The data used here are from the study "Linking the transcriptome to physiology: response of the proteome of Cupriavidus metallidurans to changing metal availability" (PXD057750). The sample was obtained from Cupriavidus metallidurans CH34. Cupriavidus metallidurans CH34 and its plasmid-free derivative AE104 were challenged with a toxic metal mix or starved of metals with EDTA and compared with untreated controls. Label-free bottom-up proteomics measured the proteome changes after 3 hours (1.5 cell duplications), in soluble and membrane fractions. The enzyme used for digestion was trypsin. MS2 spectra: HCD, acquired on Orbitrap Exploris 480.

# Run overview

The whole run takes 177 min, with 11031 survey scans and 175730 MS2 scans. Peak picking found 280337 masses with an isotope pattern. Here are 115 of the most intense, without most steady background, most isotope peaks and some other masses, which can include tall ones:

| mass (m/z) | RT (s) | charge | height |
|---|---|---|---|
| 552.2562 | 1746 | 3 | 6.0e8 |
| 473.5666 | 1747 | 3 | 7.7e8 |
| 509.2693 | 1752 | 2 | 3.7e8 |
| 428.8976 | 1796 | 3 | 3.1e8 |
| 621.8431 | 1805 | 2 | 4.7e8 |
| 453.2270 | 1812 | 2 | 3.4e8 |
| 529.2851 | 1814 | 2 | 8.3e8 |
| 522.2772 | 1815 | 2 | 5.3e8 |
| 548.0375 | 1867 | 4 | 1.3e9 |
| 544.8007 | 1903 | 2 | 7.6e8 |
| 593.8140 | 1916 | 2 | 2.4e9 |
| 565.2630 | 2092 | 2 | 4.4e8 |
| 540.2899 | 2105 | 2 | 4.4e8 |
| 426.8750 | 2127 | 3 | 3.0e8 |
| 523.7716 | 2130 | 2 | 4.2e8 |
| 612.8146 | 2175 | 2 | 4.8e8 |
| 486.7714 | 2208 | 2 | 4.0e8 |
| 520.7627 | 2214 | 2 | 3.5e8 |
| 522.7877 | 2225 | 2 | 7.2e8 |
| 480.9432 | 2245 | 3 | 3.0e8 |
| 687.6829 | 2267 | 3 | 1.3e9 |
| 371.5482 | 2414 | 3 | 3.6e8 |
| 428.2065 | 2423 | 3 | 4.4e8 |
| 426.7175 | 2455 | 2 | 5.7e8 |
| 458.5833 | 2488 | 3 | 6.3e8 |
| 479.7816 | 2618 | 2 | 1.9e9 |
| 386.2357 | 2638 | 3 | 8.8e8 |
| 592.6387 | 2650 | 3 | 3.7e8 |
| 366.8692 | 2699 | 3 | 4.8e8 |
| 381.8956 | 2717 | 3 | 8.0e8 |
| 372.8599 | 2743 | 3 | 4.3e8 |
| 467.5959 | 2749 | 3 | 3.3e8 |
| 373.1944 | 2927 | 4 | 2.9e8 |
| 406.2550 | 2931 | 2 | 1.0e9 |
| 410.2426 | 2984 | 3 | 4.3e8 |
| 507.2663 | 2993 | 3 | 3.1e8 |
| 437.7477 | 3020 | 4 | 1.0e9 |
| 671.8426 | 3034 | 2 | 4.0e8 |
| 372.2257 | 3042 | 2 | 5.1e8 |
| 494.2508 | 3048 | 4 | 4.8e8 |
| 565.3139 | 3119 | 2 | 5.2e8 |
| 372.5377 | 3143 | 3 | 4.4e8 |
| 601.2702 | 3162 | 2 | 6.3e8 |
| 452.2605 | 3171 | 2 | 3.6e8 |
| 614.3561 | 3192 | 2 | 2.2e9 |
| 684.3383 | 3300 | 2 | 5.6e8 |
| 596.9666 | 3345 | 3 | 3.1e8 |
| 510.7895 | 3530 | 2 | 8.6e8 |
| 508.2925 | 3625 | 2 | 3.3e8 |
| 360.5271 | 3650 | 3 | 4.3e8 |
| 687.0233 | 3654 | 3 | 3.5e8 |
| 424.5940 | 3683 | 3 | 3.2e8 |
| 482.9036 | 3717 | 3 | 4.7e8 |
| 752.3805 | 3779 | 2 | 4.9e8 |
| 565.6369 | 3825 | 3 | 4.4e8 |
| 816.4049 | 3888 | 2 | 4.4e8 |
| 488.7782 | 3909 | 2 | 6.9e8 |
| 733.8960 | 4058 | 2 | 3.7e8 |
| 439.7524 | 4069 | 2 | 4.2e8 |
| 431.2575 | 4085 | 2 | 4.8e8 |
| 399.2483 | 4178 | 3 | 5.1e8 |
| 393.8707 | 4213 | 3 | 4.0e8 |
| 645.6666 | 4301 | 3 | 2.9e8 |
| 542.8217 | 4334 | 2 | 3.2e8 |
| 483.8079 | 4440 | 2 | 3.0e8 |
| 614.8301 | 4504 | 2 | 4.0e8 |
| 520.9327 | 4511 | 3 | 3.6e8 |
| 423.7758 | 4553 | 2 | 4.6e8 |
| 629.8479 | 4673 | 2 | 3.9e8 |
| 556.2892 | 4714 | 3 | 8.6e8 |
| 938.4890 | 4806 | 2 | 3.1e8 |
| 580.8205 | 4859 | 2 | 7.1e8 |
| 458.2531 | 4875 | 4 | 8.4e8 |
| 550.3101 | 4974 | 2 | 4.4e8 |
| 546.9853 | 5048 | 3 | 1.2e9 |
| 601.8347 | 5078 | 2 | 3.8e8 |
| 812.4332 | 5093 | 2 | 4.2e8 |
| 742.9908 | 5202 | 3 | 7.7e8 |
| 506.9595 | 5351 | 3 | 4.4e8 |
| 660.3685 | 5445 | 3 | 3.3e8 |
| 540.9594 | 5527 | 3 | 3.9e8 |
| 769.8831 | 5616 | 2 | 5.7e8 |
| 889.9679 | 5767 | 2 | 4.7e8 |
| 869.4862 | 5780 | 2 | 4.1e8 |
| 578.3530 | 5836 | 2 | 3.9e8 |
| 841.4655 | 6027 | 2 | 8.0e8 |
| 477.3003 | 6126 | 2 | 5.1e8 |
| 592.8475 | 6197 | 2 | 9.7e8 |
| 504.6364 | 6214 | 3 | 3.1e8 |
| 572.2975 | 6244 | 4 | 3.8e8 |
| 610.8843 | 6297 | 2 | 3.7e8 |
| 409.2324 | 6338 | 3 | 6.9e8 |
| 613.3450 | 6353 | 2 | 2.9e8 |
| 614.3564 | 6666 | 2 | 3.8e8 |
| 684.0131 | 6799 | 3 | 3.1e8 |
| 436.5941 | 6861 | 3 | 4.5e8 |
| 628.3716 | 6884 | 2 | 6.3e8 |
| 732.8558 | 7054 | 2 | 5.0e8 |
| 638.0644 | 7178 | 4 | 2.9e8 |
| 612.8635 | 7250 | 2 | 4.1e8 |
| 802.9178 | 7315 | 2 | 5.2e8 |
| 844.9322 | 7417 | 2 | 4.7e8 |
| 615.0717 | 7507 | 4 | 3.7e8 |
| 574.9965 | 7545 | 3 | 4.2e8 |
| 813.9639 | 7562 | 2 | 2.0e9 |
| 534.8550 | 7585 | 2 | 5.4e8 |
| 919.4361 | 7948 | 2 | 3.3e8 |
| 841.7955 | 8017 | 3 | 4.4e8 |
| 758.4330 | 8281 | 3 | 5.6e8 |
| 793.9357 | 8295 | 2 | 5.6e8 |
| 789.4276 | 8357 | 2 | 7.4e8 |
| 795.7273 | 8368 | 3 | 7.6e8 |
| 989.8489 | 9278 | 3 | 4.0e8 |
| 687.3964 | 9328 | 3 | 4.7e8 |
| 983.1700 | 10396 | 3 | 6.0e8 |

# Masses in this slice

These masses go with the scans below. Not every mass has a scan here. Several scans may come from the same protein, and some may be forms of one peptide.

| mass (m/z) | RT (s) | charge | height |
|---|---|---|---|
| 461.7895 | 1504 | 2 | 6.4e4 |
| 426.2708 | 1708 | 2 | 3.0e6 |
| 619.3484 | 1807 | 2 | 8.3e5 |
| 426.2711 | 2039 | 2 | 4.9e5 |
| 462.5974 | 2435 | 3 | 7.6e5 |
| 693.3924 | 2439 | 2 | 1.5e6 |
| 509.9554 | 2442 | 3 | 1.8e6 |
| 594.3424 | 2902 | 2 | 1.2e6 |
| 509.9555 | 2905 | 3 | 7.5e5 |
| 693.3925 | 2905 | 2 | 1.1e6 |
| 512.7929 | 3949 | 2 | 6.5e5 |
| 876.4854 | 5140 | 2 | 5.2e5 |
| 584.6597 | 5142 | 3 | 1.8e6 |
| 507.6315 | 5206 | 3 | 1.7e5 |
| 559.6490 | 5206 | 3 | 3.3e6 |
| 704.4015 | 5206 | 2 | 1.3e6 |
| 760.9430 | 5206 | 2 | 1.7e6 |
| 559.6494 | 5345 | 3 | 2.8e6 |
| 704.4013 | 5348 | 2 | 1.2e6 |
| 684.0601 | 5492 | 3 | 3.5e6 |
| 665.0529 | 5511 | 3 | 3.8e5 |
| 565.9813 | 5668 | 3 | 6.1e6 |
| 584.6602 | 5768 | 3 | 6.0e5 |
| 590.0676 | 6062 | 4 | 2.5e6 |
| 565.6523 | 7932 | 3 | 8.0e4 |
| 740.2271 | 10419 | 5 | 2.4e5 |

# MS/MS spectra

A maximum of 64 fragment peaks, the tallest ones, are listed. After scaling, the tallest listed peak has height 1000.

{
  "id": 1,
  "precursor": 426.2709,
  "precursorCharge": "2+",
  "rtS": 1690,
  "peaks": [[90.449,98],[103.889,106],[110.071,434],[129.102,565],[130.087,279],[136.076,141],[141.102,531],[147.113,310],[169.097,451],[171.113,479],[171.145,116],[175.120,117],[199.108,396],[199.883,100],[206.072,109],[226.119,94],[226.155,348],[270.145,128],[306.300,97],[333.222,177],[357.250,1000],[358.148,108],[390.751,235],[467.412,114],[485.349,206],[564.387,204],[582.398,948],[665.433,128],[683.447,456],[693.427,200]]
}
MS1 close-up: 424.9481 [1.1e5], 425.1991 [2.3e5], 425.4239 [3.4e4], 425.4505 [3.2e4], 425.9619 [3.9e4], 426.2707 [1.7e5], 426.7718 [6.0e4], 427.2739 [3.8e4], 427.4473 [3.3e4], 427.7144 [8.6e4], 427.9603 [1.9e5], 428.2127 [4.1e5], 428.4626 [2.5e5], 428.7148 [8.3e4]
Sequence: APTPKPLK - 99%
Protein: Histone-like DNA-binding protein (Rmet_4742, Q1LE22)
Assignments: 129.102 [y1-H2O] | 130.087 [y1-NH3] | 141.102 [a2] | 147.113 [y1] | 169.097 [b2] | 171.113 [PT-CO internal] | 199.108 [PT internal] | 226.155 [PK internal] | 270.145 [b3] | 333.222 [y6-H2O++] | 357.250 [y3] | 390.751 [y7++] | 485.349 [y4] | 582.398 [y5] | 665.433 [y6-H2O] | 683.447 [y6]

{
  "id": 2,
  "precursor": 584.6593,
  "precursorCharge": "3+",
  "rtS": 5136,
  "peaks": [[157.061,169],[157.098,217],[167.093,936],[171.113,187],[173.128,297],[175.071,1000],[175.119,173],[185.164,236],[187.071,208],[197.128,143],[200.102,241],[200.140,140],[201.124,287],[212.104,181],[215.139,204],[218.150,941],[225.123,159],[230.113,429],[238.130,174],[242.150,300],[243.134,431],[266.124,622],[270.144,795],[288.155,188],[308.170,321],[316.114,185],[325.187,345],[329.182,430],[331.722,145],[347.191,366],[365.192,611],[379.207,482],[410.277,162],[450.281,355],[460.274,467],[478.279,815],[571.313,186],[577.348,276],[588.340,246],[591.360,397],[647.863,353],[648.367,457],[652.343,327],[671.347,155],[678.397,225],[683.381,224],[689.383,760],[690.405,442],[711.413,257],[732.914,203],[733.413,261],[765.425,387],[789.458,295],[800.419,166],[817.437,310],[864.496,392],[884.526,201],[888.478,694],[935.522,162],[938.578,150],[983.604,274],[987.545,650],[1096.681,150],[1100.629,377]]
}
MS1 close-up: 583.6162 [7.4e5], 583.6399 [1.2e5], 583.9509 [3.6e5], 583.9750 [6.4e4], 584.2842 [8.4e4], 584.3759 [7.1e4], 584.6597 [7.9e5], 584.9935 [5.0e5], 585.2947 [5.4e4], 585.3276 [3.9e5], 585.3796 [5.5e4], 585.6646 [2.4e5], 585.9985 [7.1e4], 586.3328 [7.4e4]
Sequence: SSLVAH[+57.0215]LVAQTQLEAK - 90%
Protein: Histone-like DNA-binding protein (Rmet_4742, Q1LE22)
Assignments: 157.061 [b2-H2O] | 171.113 [VA internal] | 175.071 [b2] | 200.102 [AQ internal] | 200.140 [y2-H2O] | 201.124 [y2-NH3] | 212.104 [QT-H2O internal] | 215.139 [LE-CO internal] | 218.150 [y2] | 225.123 [LE-H2O internal] | 230.113 [QT internal] | 238.130 [AH[+57.0215]-CO internal] | 242.150 [QL internal] | 243.134 [LE internal] | 266.124 [AH[+57.0215] internal] | 270.144 [b3-H2O] | 288.155 [b3] | 308.170 [H[+57.0215]L internal] | 329.182 [y3-H2O] | 347.191 [y3] | 365.192 [VAH[+57.0215] internal] | 379.207 [AH[+57.0215]L internal] | 460.274 [y4] | 478.279 [LVAH[+57.0215] internal] | 571.313 [y5-NH3] | 588.340 [y5] | 647.863 [y11++] | 648.367 [y11++ M+1] | 652.343 [b6] | 683.381 [y12++] | 689.383 [y6] | 732.914 [y13++] | 733.413 [y13++ M+1] | 765.425 [b7] | 789.458 [y14++] | 800.419 [y7-NH3] | 817.437 [y7] | 864.496 [b8] | 888.478 [y8] | 935.522 [b9] | 987.545 [y9] | 1100.629 [y10]

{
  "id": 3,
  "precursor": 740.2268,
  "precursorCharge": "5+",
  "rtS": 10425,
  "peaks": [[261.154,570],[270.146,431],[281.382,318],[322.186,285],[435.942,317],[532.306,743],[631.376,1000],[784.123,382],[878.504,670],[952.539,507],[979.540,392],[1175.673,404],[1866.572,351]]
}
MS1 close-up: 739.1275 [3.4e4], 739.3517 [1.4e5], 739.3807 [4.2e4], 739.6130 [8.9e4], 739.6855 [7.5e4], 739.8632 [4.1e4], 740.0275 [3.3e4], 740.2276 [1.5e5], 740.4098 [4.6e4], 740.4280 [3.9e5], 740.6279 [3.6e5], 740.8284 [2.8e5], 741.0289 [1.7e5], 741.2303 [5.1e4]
Sequence: SSLVAHLVAQTQLEAKAVKTVLAHLENTIVSALNK - 60%
Protein: Histone-like DNA-binding protein (Rmet_4742, Q1LE22), if the peptide is right
Assignments: 261.154 [y2] | 270.146 [b3-H2O] | 322.186 [AHL internal] | 532.306 [y5] | 631.376 [y6] | 878.504 [b9] | 979.540 [b19-NH3++]

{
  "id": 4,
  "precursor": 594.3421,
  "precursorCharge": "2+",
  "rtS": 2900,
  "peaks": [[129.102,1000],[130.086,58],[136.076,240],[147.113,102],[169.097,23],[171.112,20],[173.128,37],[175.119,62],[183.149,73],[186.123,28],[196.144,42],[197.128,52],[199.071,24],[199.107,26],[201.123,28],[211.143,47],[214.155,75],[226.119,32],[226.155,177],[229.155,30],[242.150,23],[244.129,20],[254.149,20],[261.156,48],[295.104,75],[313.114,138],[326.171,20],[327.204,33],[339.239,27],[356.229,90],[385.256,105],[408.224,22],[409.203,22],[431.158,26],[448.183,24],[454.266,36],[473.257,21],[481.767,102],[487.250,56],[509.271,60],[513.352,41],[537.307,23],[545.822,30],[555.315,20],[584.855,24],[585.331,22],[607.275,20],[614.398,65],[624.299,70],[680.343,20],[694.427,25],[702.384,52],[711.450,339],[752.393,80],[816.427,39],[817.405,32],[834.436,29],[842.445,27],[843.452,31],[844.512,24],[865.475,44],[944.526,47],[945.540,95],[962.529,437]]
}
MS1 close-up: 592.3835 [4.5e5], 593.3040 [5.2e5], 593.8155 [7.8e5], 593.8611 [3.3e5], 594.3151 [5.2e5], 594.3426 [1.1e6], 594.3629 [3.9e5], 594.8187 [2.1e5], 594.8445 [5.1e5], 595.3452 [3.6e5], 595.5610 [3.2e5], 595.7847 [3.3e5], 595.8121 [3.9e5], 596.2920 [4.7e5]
Sequence: PKPLKDTFNK - 99%
Protein: Histone-like DNA-binding protein (Rmet_4742, Q1LE22)
Assignments: 129.102 [y1-H2O] | 130.086 [y1-NH3] | 147.113 [y1] | 226.155 [b2] | 244.129 [y2-NH3] | 261.156 [y2] | 339.239 [KPL internal] | 408.224 [y3] | 454.266 [PLKD internal] | 473.257 [y8-NH3++] | 481.767 [y8++] | 509.271 [y4] | 537.307 [y9-NH3++] | 555.315 [PLKDT internal] | 585.331 [prec-H2O++] | 607.275 [y5-NH3] | 624.299 [y5] | 702.384 [PLKDTF internal] | 752.393 [y6] | 865.475 [y7] | 944.526 [y8-H2O] | 962.529 [y8]

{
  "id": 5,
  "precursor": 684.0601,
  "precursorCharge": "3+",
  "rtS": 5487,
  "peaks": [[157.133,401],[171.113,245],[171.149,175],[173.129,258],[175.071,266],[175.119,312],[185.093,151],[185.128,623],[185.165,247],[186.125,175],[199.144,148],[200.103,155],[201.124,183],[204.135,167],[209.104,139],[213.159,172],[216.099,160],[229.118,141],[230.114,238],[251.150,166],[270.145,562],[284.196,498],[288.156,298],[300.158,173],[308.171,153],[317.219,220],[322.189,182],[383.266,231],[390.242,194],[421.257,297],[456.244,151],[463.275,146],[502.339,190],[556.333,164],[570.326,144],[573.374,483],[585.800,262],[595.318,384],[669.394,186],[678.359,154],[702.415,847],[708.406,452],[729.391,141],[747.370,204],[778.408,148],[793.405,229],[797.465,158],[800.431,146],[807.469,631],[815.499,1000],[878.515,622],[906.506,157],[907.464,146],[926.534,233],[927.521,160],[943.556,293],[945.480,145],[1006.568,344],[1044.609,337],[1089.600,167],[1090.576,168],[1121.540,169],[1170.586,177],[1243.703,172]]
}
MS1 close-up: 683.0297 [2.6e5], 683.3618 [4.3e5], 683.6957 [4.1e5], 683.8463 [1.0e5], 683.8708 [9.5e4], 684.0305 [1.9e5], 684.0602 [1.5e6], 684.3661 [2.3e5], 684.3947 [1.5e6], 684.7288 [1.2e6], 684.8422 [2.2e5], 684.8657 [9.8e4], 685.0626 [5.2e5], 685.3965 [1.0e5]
Sequence: SSLVAHLVAQTQLEAKAVK[+57.0215] - 40%; else SSLVAHLVAQTQLEAK[+57.0215]AVK - 35%
The peaks do not settle the modification site.
Protein: Histone-like DNA-binding protein (Rmet_4742, Q1LE22), if the peptide is right
Assignments, taking the likeliest candidate: 171.113 [VA internal] | 173.129 [SL-CO internal] | 175.071 [b2] | 185.165 [LV-CO internal] | 186.125 [y1-H2O] | 200.103 [AQ internal] | 201.124 [SL internal] | 204.135 [y1] | 209.104 [AH internal] | 213.159 [LV internal] | 230.114 [QT internal] | 251.150 [HL internal] | 270.145 [b3-H2O] | 284.196 [LVA internal] | 288.156 [b3] | 308.171 [VAH internal] | 322.189 [AHL internal] | 421.257 [LVAH internal] | 463.275 [y8-H2O++] | 502.339 [y4] | 573.374 [y5] | 595.318 [b6] | 702.415 [y6] | 708.406 [b7] | 807.469 [b8] | 815.499 [y7] | 878.515 [b9] | 926.534 [y8-NH3] | 943.556 [y8] | 1006.568 [b10] | 1044.609 [y9] | 1089.600 [b11-H2O] | 1090.576 [b11-NH3] | 1243.703 [y11]

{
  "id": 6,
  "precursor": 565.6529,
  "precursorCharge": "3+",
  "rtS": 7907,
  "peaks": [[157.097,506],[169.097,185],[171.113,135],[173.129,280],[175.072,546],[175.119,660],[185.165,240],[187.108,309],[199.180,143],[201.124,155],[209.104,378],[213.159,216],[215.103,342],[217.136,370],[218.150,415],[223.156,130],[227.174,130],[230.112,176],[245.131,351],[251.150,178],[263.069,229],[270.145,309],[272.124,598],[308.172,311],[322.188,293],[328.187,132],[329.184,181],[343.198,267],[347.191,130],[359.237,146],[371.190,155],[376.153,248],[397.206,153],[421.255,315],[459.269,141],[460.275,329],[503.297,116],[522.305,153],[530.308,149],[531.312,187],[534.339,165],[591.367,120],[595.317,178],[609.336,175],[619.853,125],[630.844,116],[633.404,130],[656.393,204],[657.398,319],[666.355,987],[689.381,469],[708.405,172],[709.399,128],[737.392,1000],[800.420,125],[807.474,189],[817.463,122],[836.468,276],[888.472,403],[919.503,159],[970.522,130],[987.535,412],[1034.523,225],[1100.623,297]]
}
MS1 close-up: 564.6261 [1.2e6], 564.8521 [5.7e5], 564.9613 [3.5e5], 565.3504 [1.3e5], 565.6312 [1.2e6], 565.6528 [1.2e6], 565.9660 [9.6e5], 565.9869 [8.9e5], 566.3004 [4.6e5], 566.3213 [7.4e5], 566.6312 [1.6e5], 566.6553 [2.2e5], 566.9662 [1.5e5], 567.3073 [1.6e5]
Relative to scan 2, the neutral mass is about 57.02 Da lighter. Recurring here: scan 2's b2, y2, y3, y4, y6, y8, y9 and y10. Moved by the same mass: that scan's b6 to 595.317, b7 to 708.405, b8 to 807.474.
Sequence: SSLVAHLVAQTQLEAK - 99%
Protein: Histone-like DNA-binding protein (Rmet_4742, Q1LE22)
Assignments: 175.072 [b2] | 201.124 [y2-NH3] | 218.150 [y2] | 270.145 [b3-H2O] | 308.172 [VAH internal] | 322.188 [AHL internal] | 329.184 [y3-H2O] | 343.198 [TQL internal] | 347.191 [y3] | 371.190 [QLE internal] | 421.255 [LVAH internal] | 460.275 [y4] | 595.317 [b6] | 609.336 [b12-H2O++] | 689.381 [y6] | 708.405 [b7] | 800.420 [y7-NH3] | 807.474 [b8] | 888.472 [y8] | 970.522 [y9-NH3] | 987.535 [y9] | 1100.623 [y10]

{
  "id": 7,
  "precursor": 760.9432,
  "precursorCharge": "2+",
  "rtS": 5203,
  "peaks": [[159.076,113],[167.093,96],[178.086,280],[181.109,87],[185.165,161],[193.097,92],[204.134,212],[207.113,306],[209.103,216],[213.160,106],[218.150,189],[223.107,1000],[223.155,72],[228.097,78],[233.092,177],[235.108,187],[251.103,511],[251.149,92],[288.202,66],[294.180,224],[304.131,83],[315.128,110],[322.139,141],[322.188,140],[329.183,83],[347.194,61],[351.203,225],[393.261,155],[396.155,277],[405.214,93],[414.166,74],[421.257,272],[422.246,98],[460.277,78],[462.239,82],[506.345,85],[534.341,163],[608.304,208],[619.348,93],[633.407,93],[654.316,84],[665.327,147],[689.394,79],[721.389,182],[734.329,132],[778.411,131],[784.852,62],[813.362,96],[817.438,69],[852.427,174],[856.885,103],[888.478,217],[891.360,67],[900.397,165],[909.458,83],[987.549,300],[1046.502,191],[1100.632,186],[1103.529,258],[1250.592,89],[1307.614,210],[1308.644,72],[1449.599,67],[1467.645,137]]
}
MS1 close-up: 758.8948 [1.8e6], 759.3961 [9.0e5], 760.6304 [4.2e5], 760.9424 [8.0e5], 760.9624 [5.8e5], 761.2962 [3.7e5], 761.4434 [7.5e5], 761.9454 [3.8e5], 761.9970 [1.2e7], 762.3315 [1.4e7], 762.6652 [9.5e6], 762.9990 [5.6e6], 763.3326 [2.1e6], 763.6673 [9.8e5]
Relative to scan 6, this peptide measures about 174.07 Da lighter. The peaks in common include that scan's y2, y3, y4, y8, y9 and y10. Moved by the same mass: scan 6's b6 to 421.257 (b4 here), b7 to 534.341 (b5 here), b8 to 633.407 (b6 here).
Sequence: LVAHLVAQTQLEAK - 99%
Protein: Histone-like DNA-binding protein (Rmet_4742, Q1LE22)
Assignments: 185.165 [a2] | 213.160 [b2] | 218.150 [y2] | 322.188 [AHL internal] | 329.183 [y3-H2O] | 347.194 [y3] | 393.261 [a4] | 421.257 [b4] | 460.277 [y4] | 506.345 [a5] | 534.341 [b5] | 619.348 [y11++] | 633.407 [b6] | 817.438 [y7] | 888.478 [y8] | 987.549 [y9] | 1100.632 [y10]

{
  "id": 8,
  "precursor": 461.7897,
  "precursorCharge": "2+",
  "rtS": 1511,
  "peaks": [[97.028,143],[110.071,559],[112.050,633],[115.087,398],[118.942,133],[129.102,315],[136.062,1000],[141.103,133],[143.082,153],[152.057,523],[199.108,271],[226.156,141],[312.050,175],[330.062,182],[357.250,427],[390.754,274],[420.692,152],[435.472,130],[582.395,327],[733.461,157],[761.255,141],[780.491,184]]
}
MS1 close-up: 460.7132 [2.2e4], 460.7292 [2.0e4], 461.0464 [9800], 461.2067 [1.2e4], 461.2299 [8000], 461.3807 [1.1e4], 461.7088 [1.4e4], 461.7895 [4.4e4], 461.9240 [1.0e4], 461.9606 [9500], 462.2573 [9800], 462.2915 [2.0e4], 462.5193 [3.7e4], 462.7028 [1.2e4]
Against scan 1, the neutral mass is about 71.04 Da heavier. Recurring here: that scan's y3, y5 and y7++.
Sequence: AAPTPKPLK - 50%
Protein: Histone-like DNA-binding protein (Rmet_4742, Q1LE22), if the peptide is right
Assignments: 115.087 [a2] | 129.102 [y1-H2O] | 143.082 [b2] | 357.250 [y3] | 390.754 [y7++] | 582.395 [y5] | 780.491 [y7]

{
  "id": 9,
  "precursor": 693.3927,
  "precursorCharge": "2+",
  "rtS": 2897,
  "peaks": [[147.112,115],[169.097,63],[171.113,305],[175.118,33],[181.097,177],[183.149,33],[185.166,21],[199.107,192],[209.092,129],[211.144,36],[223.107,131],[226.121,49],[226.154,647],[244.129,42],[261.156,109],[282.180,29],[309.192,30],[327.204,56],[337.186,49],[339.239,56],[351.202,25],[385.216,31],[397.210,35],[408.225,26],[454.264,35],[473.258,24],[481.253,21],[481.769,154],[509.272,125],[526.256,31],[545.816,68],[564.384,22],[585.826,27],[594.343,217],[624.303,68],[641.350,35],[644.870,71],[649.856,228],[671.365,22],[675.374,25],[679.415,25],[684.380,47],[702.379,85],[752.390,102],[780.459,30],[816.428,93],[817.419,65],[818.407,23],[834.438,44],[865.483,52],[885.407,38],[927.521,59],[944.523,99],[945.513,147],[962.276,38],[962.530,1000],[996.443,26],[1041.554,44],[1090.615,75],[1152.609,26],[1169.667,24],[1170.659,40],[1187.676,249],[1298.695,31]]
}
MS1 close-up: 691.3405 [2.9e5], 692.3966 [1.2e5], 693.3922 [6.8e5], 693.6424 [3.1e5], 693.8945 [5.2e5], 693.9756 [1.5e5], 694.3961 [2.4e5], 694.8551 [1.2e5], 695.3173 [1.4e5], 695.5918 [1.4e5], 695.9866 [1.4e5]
Compared with scan 4, the neutral mass is about 198.10 Da heavier. The peaks in common include scan 4's y2, y3, y4, y5, y6, y7, y8 and y8++.
Sequence: PTPKPLKDTFNK - 99%
Protein: Histone-like DNA-binding protein (Rmet_4742, Q1LE22)
Assignments: 147.112 [y1] | 171.113 [a2] | 181.097 [b2-H2O] | 183.149 [PL-CO internal] | 199.107 [b2] | 211.144 [PL internal] | 226.154 [PK internal] | 244.129 [y2-NH3] | 261.156 [y2] | 309.192 [TPK-H2O internal] | 327.204 [TPK internal] | 339.239 [KPL internal] | 408.225 [y3] | 454.264 [PLKD internal] | 473.258 [y8-NH3++] | 481.769 [y8++] | 509.272 [y4] | 545.816 [y9++] | 564.384 [PKPLK internal] | 585.826 [y10-NH3++] | 594.343 [y10++] | 624.303 [y5] | 644.870 [y11++] | 679.415 [PKPLKD internal] | 684.380 [prec-H2O++] | 702.379 [PLKDTF internal] | 752.390 [y6] | 865.483 [y7] | 944.523 [y8-H2O] | 945.513 [y8-NH3] | 962.530 [y8] | 1090.615 [y9] | 1169.667 [y10-H2O] | 1170.659 [y10-NH3] | 1187.676 [y10]

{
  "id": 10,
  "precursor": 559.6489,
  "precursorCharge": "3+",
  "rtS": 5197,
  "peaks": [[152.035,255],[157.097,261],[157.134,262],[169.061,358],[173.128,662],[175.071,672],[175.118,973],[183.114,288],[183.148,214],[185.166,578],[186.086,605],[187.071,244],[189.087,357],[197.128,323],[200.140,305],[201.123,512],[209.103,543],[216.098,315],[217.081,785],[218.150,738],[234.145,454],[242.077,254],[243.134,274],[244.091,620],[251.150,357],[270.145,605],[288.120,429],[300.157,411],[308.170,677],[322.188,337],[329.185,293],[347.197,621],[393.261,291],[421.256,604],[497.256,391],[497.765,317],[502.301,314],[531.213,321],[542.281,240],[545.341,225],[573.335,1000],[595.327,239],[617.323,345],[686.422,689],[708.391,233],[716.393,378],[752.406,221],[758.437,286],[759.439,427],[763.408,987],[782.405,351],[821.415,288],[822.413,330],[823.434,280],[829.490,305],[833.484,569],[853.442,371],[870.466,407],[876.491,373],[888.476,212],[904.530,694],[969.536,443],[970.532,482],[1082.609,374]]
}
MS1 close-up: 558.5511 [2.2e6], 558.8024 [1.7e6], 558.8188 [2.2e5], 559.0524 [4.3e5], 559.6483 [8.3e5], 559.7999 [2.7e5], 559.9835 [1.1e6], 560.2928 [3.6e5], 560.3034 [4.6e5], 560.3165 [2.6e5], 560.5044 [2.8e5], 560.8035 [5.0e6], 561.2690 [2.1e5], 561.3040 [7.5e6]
Sequence: SSLVAHLVAQT[-18.0106]QLEAK - 30%; else SSLVAHLVAQTQLE[-18.0106]AK - 5%
The peaks do not settle the modification site.
Protein: Histone-like DNA-binding protein (Rmet_4742, Q1LE22), if the peptide is right
Assignments, taking the likeliest candidate: 175.071 [b2] | 200.140 [y2-H2O] | 201.123 [y2-NH3] | 218.150 [y2] | 270.145 [b3-H2O] | 308.170 [VAH internal] | 322.188 [AHL internal] | 329.185 [y3-H2O] | 347.197 [y3] | 421.256 [LVAH internal] | 595.327 [b6] | 708.391 [b7] | 782.405 [y7-NH3] | 853.442 [y8-NH3] | 870.466 [y8] | 969.536 [y9] | 970.532 [y9 M+1] | 1082.609 [y10]

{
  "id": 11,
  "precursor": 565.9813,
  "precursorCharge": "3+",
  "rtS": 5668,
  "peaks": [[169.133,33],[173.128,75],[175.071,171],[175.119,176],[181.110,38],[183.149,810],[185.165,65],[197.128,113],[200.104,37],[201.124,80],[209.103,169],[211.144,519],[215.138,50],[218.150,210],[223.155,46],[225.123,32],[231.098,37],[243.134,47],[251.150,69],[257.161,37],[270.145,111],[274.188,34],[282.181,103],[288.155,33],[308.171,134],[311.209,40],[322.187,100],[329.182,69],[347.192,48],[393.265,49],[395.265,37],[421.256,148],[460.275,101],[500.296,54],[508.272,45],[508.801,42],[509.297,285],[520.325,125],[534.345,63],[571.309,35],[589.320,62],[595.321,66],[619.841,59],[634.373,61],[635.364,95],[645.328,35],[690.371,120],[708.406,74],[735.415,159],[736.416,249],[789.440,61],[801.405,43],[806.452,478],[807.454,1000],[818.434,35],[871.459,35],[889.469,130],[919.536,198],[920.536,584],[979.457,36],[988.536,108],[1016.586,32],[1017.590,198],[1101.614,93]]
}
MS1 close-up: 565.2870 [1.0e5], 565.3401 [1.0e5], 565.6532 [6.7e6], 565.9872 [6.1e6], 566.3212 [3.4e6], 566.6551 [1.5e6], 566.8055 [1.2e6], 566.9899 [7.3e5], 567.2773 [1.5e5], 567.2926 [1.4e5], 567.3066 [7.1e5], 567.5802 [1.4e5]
Against scan 6, the neutral mass is about 0.99 Da heavier. The peaks in common include that scan's b2, b6, b7, y2, y3 and y4. Shifted by that mass: that scan's y6 to 690.371, y8 to 889.469, y9 to 988.536, y10 to 1101.614.
Sequence: SSLVAHLVAQTQ[+0.9840]LEAK - 99%
Protein: Histone-like DNA-binding protein (Rmet_4742, Q1LE22)
Assignments: 175.071 [b2] | 201.124 [y2-NH3] | 218.150 [y2] | 270.145 [b3-H2O] | 288.155 [b3] | 329.182 [y3-H2O] | 347.192 [y3] | 460.275 [y4] | 571.309 [y5-H2O] | 589.320 [y5] | 595.321 [b6] | 619.841 [y11++] | 690.371 [y6] | 708.406 [b7] | 801.405 [y7-NH3] | 818.434 [y7] | 871.459 [y8-H2O] | 889.469 [y8] | 988.536 [y9] | 1101.614 [y10]

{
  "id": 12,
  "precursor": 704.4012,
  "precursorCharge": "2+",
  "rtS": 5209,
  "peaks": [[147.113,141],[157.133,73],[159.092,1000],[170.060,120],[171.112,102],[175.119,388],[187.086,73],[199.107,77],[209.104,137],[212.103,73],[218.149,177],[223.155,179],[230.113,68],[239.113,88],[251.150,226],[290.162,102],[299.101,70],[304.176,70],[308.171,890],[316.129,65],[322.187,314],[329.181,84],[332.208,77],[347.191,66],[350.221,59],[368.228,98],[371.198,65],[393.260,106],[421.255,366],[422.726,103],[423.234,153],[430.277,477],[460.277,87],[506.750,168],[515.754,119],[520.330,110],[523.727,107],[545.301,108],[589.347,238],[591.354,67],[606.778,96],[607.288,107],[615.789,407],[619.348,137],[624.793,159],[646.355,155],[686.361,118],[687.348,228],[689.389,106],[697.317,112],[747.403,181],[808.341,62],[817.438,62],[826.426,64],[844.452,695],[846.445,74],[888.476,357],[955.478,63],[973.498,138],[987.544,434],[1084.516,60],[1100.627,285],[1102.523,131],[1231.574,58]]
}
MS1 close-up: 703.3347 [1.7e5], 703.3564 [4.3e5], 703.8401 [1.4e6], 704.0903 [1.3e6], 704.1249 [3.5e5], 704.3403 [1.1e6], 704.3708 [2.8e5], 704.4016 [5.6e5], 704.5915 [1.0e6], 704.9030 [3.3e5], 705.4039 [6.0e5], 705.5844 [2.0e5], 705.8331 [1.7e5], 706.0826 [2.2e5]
Against scan 7, this peptide measures about 113.08 Da lighter. The two peak together, so the shorter may have broken off the longer in the ion source. Shared peaks include that scan's y2, y3, y4, y7, y8, y9, y10 and y11++. Moved by the same mass: scan 7's b4 to 308.171 (b3 here), b5 to 421.255 (b4 here), b6 to 520.330 (b5 here).
Sequence: VAHLVAQTQLEAK - 99%
Protein: Histone-like DNA-binding protein (Rmet_4742, Q1LE22)
Assignments: 147.113 [y1] | 171.112 [b2] | 218.149 [y2] | 290.162 [b3-H2O] | 308.171 [b3] | 322.187 [AHL internal] | 329.181 [y3-H2O] | 347.191 [y3] | 393.260 [a4] | 421.255 [b4] | 460.277 [y4] | 520.330 [b5] | 591.354 [b6] | 619.348 [y11++] | 646.355 [y12-NH3++] | 689.389 [y6] | 817.438 [y7] | 888.476 [y8] | 987.544 [y9] | 1100.627 [y10]

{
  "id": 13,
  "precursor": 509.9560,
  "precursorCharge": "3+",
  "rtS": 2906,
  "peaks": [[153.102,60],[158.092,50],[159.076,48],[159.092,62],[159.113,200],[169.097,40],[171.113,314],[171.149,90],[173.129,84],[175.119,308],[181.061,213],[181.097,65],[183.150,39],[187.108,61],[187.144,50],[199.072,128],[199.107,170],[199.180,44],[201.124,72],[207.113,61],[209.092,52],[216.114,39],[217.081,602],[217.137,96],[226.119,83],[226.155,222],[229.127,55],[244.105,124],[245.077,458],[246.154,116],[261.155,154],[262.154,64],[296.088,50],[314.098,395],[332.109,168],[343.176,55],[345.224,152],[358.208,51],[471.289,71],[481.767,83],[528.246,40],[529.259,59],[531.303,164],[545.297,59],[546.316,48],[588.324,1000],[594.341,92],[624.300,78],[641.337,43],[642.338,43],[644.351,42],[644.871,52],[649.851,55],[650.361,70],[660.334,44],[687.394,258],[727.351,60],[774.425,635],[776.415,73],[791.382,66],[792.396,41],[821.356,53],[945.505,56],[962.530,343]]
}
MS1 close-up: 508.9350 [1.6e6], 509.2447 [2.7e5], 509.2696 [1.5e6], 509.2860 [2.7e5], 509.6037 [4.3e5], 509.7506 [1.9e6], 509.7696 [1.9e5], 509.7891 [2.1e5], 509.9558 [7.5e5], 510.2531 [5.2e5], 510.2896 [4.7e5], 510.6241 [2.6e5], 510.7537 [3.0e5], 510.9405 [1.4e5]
Relative to scan 9, the neutral mass is about 142.08 Da heavier. The two peak together, so the shorter may have broken off the longer in the ion source. Recurring here: scan 9's y2, y5, y8, y8++, y10++ and y11++.
Sequence: AAPTPKPLKDTFNK - 75%
Protein: Histone-like DNA-binding protein (Rmet_4742, Q1LE22), if the peptide is right
Assignments: 261.155 [y2] | 481.767 [y8++] | 594.341 [y10++] | 624.300 [y5] | 644.871 [y11++] | 945.505 [y8-NH3] | 962.530 [y8]

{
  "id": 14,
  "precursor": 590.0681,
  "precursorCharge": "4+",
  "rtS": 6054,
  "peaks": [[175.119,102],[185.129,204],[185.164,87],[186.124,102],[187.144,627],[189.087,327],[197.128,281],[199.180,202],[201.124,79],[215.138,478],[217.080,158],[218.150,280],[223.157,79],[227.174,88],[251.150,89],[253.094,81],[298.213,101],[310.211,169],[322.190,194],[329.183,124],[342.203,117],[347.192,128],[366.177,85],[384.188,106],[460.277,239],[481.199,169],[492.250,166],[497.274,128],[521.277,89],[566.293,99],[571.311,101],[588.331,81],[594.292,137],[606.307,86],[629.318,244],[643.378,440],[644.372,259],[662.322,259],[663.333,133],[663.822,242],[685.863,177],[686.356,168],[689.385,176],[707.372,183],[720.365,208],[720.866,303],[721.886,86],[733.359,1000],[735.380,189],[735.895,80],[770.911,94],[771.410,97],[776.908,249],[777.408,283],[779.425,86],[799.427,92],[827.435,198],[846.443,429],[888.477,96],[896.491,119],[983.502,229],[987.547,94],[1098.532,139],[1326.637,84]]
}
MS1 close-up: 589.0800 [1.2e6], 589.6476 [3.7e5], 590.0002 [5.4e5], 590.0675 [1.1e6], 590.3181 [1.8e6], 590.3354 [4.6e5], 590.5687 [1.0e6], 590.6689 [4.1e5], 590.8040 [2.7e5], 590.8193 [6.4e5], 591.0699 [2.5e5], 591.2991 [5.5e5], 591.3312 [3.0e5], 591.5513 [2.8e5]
Sequence: DTFNK[+57.0215]SSLVAHLVAQTQLEAK - 50%; else DTFNKSSLVAH[+57.0215]LVAQTQLEAK - 10%; else [+57.0215]-DTFNKSSLVAHLVAQTQLEAK - 5%
The peaks do not settle the modification site.
Protein: Histone-like DNA-binding protein (Rmet_4742, Q1LE22), if the peptide is right
Assignments, taking the likeliest candidate: 189.087 [a2] | 201.124 [y2-NH3] | 217.080 [b2] | 218.150 [y2] | 322.190 [AHL internal] | 329.183 [y3-H2O] | 347.192 [y3] | 460.277 [y4] | 571.311 [y5-NH3] | 588.331 [y5] | 629.318 [b11++] | 685.863 [b12++] | 689.385 [y6] | 735.380 [b13++] | 770.911 [b14++] | 771.410 [b14++ M+1] | 799.427 [y7-H2O] | 888.477 [y8] | 987.547 [y9]

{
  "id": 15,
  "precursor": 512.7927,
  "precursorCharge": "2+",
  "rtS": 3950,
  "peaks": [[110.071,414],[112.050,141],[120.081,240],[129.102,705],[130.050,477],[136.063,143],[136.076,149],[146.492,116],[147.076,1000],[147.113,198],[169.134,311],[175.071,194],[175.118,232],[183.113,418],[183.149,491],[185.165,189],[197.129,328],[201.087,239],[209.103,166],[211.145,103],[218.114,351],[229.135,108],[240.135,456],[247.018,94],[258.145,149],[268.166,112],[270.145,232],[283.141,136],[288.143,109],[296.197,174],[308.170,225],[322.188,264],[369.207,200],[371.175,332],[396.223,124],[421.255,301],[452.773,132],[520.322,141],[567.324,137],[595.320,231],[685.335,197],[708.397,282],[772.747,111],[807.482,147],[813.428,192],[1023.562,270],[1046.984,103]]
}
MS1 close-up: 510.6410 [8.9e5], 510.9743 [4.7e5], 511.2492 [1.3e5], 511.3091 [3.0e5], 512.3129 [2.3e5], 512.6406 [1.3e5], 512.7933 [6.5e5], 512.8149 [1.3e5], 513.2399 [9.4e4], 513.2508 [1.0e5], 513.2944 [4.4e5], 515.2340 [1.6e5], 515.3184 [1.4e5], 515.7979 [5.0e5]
Relative to scan 6, the neutral mass is about 670.37 Da lighter. Recurring here: that scan's b2, b6, b7 and b8.
Sequence: SSLVAHLVAQ - 99%
Protein: Histone-like DNA-binding protein (Rmet_4742, Q1LE22)
Assignments: 110.071 [imm. H] | 130.050 [y1-NH3] | 147.076 [y1] | 175.071 [b2] | 201.087 [y2-NH3] | 218.114 [y2] | 270.145 [b3-H2O] | 308.170 [VAH internal] | 322.188 [AHL internal] | 369.207 [b4-H2O] | 421.255 [LVAH internal] | 567.324 [y5] | 595.320 [b6] | 708.397 [b7] | 807.482 [b8]

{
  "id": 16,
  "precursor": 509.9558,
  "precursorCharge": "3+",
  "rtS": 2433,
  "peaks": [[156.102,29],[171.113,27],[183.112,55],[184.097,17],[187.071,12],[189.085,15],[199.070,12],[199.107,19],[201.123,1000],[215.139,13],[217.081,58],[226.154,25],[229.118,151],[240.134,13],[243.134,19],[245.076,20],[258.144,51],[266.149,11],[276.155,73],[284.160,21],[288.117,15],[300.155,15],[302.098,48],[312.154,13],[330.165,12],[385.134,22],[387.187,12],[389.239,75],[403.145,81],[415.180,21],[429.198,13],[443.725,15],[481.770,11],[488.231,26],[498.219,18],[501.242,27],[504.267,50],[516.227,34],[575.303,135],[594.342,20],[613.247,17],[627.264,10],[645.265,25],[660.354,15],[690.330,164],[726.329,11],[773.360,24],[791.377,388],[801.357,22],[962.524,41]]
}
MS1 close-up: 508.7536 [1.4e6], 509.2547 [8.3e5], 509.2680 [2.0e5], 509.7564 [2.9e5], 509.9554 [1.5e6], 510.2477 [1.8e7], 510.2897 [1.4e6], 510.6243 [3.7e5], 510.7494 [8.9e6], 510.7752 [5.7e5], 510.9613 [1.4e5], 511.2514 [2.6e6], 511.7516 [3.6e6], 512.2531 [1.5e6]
Sequence: AAPTPKPLKDTFNK - 40%
Protein: Histone-like DNA-binding protein (Rmet_4742, Q1LE22), if the peptide is right
Assignments: 240.134 [b3] | 481.770 [y8++] | 594.342 [y10++] | 962.524 [y8]

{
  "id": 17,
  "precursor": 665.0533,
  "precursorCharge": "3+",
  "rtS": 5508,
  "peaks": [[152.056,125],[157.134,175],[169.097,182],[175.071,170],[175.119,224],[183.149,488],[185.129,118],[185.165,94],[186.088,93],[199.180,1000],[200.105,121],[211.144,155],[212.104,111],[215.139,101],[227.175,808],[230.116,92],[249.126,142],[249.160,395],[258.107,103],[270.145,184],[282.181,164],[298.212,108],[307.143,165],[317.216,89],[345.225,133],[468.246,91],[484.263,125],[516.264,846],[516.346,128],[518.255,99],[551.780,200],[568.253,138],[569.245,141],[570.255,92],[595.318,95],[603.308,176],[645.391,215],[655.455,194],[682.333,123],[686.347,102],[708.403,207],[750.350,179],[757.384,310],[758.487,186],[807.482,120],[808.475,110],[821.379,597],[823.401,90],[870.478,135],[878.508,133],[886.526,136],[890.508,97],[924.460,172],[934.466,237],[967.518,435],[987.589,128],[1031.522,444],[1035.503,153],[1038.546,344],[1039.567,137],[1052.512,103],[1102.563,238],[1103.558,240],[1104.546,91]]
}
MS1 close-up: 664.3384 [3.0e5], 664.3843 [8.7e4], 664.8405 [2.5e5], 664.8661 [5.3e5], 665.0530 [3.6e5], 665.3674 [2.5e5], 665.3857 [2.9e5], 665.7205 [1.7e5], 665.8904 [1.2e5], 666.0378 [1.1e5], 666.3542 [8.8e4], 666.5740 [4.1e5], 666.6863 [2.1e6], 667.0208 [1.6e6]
Compared with scan 6, the neutral mass is about 298.20 Da heavier. Recurring here: that scan's b2, b6, b7 and b8. Moved by the same mass: that scan's y2 to 516.346 (y5 here), y3 to 645.391 (y6 here), y4 to 758.487 (y7 here), y6 to 987.589 (y9 here).
Sequence: SSLVAHLVAQTQLEAKAVK - 90%
Protein: Histone-like DNA-binding protein (Rmet_4742, Q1LE22)
Assignments: 175.071 [b2] | 270.145 [b3-H2O] | 317.216 [y3] | 516.346 [y5] | 595.318 [b6] | 645.391 [y6] | 708.403 [b7] | 758.487 [y7] | 807.482 [b8] | 878.508 [b9] | 886.526 [y8] | 987.589 [y9]
Probable co-eluting peptide: LIAPIAM[+15.9949]EEGLR/2 at m/z 664.87, with 175.119 [y1] | 227.175 [b2] | 298.212 [b3] | 345.225 [y3] | 603.308 [y5] | 821.379 [y7] | 934.466 [y8] | 1031.522 [y9]

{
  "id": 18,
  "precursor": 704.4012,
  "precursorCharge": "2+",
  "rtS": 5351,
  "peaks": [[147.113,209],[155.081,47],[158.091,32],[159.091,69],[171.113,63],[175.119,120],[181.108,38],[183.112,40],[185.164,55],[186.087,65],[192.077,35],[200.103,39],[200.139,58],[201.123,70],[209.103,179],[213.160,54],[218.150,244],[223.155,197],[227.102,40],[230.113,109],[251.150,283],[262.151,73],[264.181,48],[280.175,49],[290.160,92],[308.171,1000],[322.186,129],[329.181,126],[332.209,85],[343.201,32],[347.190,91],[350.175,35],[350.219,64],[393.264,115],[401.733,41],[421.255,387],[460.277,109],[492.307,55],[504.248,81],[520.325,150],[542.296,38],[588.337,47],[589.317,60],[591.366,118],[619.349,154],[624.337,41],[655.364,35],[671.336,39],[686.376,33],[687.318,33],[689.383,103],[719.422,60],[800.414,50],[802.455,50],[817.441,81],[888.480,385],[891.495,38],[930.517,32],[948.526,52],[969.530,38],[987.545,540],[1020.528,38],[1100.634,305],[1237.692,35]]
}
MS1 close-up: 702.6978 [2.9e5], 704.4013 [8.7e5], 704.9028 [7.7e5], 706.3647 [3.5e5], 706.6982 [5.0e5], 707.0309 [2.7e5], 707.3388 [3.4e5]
Same precursor as scan 12, but 2 min later. Recurring here: that scan's y3, y4, y6, y7, y8, y9, y10 and y11++.
Sequence: VAHLVAQTQLEAK - 99%
Protein: Histone-like DNA-binding protein (Rmet_4742, Q1LE22)
Assignments: 147.113 [y1] | 171.113 [b2] | 181.108 [AH-CO internal] | 185.164 [LV-CO internal] | 200.103 [AQ internal] | 200.139 [y2-H2O] | 201.123 [y2-NH3] | 209.103 [AH internal] | 213.160 [LV internal] | 218.150 [y2] | 223.155 [HL-CO internal] | 230.113 [QT internal] | 251.150 [HL internal] | 280.175 [a3] | 290.160 [b3-H2O] | 308.171 [b3] | 322.186 [AHL internal] | 329.181 [y3-H2O] | 343.201 [TQL internal] | 347.190 [y3] | 350.219 [HLV internal] | 393.264 [a4] | 401.733 [b8-H2O++] | 421.255 [b4] | 460.277 [y4] | 520.325 [b5] | 588.337 [y5] | 591.366 [b6] | 619.349 [y11++] | 689.383 [y6] | 719.422 [b7] | 800.414 [y7-NH3] | 802.455 [b8-H2O] | 817.441 [y7] | 888.480 [y8] | 930.517 [b9-H2O] | 948.526 [b9] | 969.530 [y9-H2O] | 987.545 [y9] | 1100.634 [y10] | 1237.692 [y11]

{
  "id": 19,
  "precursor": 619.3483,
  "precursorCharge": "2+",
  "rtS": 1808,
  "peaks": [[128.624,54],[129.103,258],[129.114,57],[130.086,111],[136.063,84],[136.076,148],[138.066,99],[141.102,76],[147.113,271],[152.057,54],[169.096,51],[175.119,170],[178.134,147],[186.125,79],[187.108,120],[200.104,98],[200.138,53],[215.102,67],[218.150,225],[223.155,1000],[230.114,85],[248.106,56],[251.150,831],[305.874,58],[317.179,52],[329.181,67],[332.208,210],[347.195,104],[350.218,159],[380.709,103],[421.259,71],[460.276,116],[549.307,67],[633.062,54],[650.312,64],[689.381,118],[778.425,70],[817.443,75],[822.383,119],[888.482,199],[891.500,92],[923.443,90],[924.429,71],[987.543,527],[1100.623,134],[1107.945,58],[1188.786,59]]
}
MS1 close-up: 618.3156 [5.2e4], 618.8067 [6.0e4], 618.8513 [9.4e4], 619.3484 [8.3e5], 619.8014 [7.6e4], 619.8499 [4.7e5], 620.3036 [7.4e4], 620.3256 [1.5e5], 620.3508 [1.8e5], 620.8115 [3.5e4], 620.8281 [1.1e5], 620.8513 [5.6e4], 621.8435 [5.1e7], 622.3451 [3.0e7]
Compared with scan 12, this peptide measures about 170.11 Da lighter. Shared peaks include that scan's y2, y3, y4, y6, y7, y8, y9 and y10. Shifted by that mass: scan 12's b4 to 251.150 (b2 here), b5 to 350.218 (b3 here), b6 to 421.259 (b4 here).
Sequence: HLVAQTQLEAK - 99%
Protein: Histone-like DNA-binding protein (Rmet_4742, Q1LE22)
Assignments: 129.103 [y1-H2O] | 130.086 [y1-NH3] | 147.113 [y1] | 200.104 [AQ internal] | 200.138 [y2-H2O] | 218.150 [y2] | 223.155 [a2] | 230.114 [QT internal] | 251.150 [b2] | 329.181 [y3-H2O] | 332.208 [b3-H2O] | 347.195 [y3] | 350.218 [b3] | 380.709 [b7-H2O++] | 421.259 [b4] | 460.276 [y4] | 549.307 [b5] | 689.381 [y6] | 778.425 [b7] | 817.443 [y7] | 888.482 [y8] | 891.500 [b8] | 987.543 [y9] | 1100.623 [y10]

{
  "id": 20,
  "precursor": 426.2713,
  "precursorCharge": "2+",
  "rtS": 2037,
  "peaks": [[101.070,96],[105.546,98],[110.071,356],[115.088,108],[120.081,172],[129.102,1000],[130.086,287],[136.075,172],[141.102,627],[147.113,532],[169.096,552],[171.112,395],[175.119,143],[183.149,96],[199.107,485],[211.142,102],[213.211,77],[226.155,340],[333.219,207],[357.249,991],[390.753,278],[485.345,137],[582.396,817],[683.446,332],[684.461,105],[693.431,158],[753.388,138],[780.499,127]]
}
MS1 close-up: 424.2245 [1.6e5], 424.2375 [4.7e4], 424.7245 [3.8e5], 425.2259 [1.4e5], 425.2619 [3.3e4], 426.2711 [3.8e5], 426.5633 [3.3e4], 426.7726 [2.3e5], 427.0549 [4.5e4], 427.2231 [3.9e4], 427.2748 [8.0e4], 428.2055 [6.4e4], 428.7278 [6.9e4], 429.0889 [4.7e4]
Same precursor as scan 1, but 6 min later. The peaks in common include scan 1's b2, y1, y3, y4, y5, y6 and y7++.
Sequence: APTPKPLK - 99%
Protein: Histone-like DNA-binding protein (Rmet_4742, Q1LE22)
Assignments: 129.102 [y1-H2O] | 130.086 [y1-NH3] | 141.102 [a2] | 147.113 [y1] | 169.096 [b2] | 171.112 [PT-CO internal] | 183.149 [PL-CO internal] | 199.107 [PT internal] | 211.142 [PL internal] | 226.155 [PK internal] | 333.219 [y6-H2O++] | 357.249 [y3] | 390.753 [y7++] | 485.345 [y4] | 582.396 [y5] | 683.446 [y6] | 780.499 [y7]

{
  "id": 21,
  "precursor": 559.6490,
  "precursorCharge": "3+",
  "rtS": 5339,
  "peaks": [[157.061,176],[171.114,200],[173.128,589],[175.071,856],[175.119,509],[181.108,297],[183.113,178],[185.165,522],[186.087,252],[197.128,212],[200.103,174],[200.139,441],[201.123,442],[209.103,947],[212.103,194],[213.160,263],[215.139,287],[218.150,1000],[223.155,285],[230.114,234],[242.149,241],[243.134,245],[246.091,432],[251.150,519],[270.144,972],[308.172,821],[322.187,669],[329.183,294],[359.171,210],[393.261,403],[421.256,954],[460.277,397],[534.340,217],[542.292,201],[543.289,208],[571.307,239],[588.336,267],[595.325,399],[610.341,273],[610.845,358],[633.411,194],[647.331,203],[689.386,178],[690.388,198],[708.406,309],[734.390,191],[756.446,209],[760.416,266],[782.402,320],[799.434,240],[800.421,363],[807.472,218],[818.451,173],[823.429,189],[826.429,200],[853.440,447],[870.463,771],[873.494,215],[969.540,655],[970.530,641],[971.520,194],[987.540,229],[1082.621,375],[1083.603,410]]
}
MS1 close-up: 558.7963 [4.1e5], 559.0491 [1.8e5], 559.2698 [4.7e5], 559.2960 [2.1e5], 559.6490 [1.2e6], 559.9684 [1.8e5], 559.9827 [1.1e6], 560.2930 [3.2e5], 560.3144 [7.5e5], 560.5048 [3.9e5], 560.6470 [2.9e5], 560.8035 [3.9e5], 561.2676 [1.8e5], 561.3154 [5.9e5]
Compared with scan 6, the neutral mass is about 18.01 Da lighter. The peaks in common include that scan's b2, b6, b7, b8, y2 and y4. Moved by the same mass: that scan's y8 to 870.463, y9 to 969.540, y10 to 1082.621.
Sequence: SSLVAHLVAQT[-18.0106]QLEAK - 50%
Protein: Histone-like DNA-binding protein (Rmet_4742, Q1LE22), if the peptide is right
Assignments: 157.061 [b2-H2O] | 175.071 [b2] | 200.139 [y2-H2O] | 201.123 [y2-NH3] | 218.150 [y2] | 270.144 [b3-H2O] | 308.172 [VAH internal] | 322.187 [AHL internal] | 329.183 [y3-H2O] | 421.256 [LVAH internal] | 460.277 [y4] | 571.307 [y5-NH3] | 588.336 [y5] | 595.325 [b6] | 610.341 [y11++] | 610.845 [y11++ M+1] | 690.388 [b7-H2O] | 708.406 [b7] | 782.402 [y7-NH3] | 799.434 [y7] | 807.472 [b8] | 853.440 [y8-NH3] | 870.463 [y8] | 969.540 [y9] | 1082.621 [y10]

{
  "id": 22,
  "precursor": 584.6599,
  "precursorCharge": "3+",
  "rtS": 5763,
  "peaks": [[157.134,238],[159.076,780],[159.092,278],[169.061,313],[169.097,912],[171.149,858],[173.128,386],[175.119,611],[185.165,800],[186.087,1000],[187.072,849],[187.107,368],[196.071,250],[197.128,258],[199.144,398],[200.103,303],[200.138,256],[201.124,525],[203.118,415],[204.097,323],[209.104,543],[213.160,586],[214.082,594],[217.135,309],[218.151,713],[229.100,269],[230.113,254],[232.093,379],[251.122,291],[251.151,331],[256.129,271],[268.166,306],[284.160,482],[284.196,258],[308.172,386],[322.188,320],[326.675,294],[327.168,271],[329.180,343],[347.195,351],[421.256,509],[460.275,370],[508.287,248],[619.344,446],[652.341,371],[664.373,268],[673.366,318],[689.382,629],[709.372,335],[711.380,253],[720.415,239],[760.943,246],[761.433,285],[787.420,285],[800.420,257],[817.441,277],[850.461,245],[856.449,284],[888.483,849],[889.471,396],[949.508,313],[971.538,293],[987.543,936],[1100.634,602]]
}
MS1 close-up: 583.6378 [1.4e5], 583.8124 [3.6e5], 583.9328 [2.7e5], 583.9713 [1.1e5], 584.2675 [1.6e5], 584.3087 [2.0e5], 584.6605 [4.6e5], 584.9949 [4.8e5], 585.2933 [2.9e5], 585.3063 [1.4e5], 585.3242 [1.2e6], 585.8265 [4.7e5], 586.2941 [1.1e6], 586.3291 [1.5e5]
The same precursor as scan 2, but 10 min later. A modification may sit on another residue here, which would move the fragments between the two sites. The peaks in common include scan 2's y2, y3, y4, y6, y7, y8, y9 and y10.
Sequence: [+57.0215]-SSLVAHLVAQTQLEAK - 60%
Protein: Histone-like DNA-binding protein (Rmet_4742, Q1LE22), if the peptide is right
Assignments: 200.138 [y2-H2O] | 201.124 [y2-NH3] | 204.097 [a2] | 214.082 [b2-H2O] | 218.151 [y2] | 232.093 [b2] | 284.196 [LVA internal] | 308.172 [VAH internal] | 322.188 [AHL internal] | 326.675 [b6++] | 327.168 [b3-H2O] | 329.180 [y3-H2O] | 347.195 [y3] | 421.256 [LVAH internal] | 460.275 [y4] | 619.344 [y11++] | 652.341 [b6] | 689.382 [y6] | 760.943 [y14++] | 800.420 [y7-NH3] | 817.441 [y7] | 888.483 [y8] | 987.543 [y9] | 1100.634 [y10]

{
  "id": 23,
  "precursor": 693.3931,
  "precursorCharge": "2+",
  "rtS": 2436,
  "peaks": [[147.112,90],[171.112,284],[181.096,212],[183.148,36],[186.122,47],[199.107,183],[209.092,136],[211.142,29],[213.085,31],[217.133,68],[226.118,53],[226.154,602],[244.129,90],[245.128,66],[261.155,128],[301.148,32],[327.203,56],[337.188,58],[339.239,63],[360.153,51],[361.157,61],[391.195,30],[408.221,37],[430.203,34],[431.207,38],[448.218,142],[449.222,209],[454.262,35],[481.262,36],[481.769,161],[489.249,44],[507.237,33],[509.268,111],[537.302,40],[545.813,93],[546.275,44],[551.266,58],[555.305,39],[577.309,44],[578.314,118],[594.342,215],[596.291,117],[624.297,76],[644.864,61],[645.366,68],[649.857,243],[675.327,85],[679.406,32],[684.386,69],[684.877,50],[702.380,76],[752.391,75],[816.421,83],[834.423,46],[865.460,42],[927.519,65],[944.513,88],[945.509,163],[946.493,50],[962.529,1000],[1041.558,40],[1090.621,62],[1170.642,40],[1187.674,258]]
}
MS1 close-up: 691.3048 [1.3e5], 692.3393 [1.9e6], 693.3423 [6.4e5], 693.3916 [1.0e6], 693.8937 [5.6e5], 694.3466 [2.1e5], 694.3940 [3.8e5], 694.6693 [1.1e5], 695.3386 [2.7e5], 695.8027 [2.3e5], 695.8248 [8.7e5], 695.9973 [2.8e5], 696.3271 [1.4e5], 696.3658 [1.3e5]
Same precursor as scan 9, but 8 min earlier. Recurring here: that scan's y6, y8, y8++, y9, y9++, y10, y10++ and y11++.
Sequence: PTPKPLKDTFNK - 99%
Protein: Histone-like DNA-binding protein (Rmet_4742, Q1LE22)
Assignments: 147.112 [y1] | 171.112 [a2] | 181.096 [b2-H2O] | 183.148 [PL-CO internal] | 199.107 [b2] | 211.142 [PL internal] | 226.154 [PK internal] | 244.129 [y2-NH3] | 261.155 [y2] | 327.203 [TPK internal] | 339.239 [KPL internal] | 391.195 [y3-NH3] | 408.221 [y3] | 454.262 [PLKD internal] | 481.769 [y8++] | 509.268 [y4] | 537.302 [y9-NH3++] | 545.813 [y9++] | 594.342 [y10++] | 624.297 [y5] | 644.864 [y11++] | 645.366 [y11++ M+1] | 684.386 [prec-H2O++] | 684.877 [prec-NH3++] | 702.380 [PLKDTF internal] | 752.391 [y6] | 944.513 [y8-H2O] | 945.509 [y8-NH3] | 962.529 [y8] | 1090.621 [y9] | 1170.642 [y10-NH3] | 1187.674 [y10]

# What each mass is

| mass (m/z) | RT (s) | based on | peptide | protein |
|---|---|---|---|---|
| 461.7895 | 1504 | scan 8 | AAPTPKPLK (uncertain) | Histone-like DNA-binding protein (Q1LE22), if the peptide is right |
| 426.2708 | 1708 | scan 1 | APTPKPLK | Histone-like DNA-binding protein (Q1LE22) |
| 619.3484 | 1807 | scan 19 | HLVAQTQLEAK | Histone-like DNA-binding protein (Q1LE22) |
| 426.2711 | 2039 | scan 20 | APTPKPLK | Histone-like DNA-binding protein (Q1LE22) |
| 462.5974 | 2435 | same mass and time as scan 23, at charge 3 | PTPKPLKDTFNK | Histone-like DNA-binding protein (Q1LE22) |
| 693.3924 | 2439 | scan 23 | PTPKPLKDTFNK | Histone-like DNA-binding protein (Q1LE22) |
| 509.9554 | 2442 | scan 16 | AAPTPKPLKDTFNK (only a guess) | Histone-like DNA-binding protein (Q1LE22), if the peptide is right |
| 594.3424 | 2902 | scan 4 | PKPLKDTFNK | Histone-like DNA-binding protein (Q1LE22) |
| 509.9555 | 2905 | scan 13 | AAPTPKPLKDTFNK (uncertain) | Histone-like DNA-binding protein (Q1LE22), if the peptide is right |
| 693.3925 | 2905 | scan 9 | PTPKPLKDTFNK | Histone-like DNA-binding protein (Q1LE22) |
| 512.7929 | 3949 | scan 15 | SSLVAHLVAQ | Histone-like DNA-binding protein (Q1LE22) |
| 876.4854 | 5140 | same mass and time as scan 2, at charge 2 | SSLVAH[+57.0215]LVAQTQLEAK | Histone-like DNA-binding protein (Q1LE22) |
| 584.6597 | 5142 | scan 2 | SSLVAH[+57.0215]LVAQTQLEAK | Histone-like DNA-binding protein (Q1LE22) |
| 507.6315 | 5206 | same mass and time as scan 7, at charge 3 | LVAHLVAQTQLEAK | Histone-like DNA-binding protein (Q1LE22) |
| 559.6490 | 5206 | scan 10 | SSLVAHLVAQT[-18.0106]QLEAK (only a guess) | Histone-like DNA-binding protein (Q1LE22), if the peptide is right |
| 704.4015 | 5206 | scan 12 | VAHLVAQTQLEAK | Histone-like DNA-binding protein (Q1LE22) |
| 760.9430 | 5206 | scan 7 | LVAHLVAQTQLEAK | Histone-like DNA-binding protein (Q1LE22) |
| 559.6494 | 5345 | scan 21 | SSLVAHLVAQT[-18.0106]QLEAK (uncertain) | Histone-like DNA-binding protein (Q1LE22), if the peptide is right |
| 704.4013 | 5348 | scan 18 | VAHLVAQTQLEAK | Histone-like DNA-binding protein (Q1LE22) |
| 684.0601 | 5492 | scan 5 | SSLVAHLVAQTQLEAKAVK[+57.0215] (only a guess) | Histone-like DNA-binding protein (Q1LE22), if the peptide is right |
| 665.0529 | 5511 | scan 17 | SSLVAHLVAQTQLEAKAVK | Histone-like DNA-binding protein (Q1LE22) |
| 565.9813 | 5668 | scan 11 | SSLVAHLVAQTQ[+0.9840]LEAK | Histone-like DNA-binding protein (Q1LE22) |
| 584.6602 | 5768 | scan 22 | [+57.0215]-SSLVAHLVAQTQLEAK (uncertain) | Histone-like DNA-binding protein (Q1LE22), if the peptide is right |
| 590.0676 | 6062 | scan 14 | DTFNK[+57.0215]SSLVAHLVAQTQLEAK (only a guess) | Histone-like DNA-binding protein (Q1LE22), if the peptide is right |
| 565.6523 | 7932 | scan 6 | SSLVAHLVAQTQLEAK | Histone-like DNA-binding protein (Q1LE22) |
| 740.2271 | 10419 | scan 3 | SSLVAHLVAQTQLEAKAVKTVLAHLENTIVSALNK (uncertain) | Histone-like DNA-binding protein (Q1LE22), if the peptide is right |

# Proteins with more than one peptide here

- Scans 1, 2, 4, 6, 7, 9, 11, 12, 15, 17, 18, 19, 20 and 23: 9 peptides of Histone-like DNA-binding protein (Rmet_4742, Q1LE22). These scans cover residues 123-154 of its 230 residues. Scans 3, 5, 8, 10, 13, 14, 16, 21 and 22 may belong here too.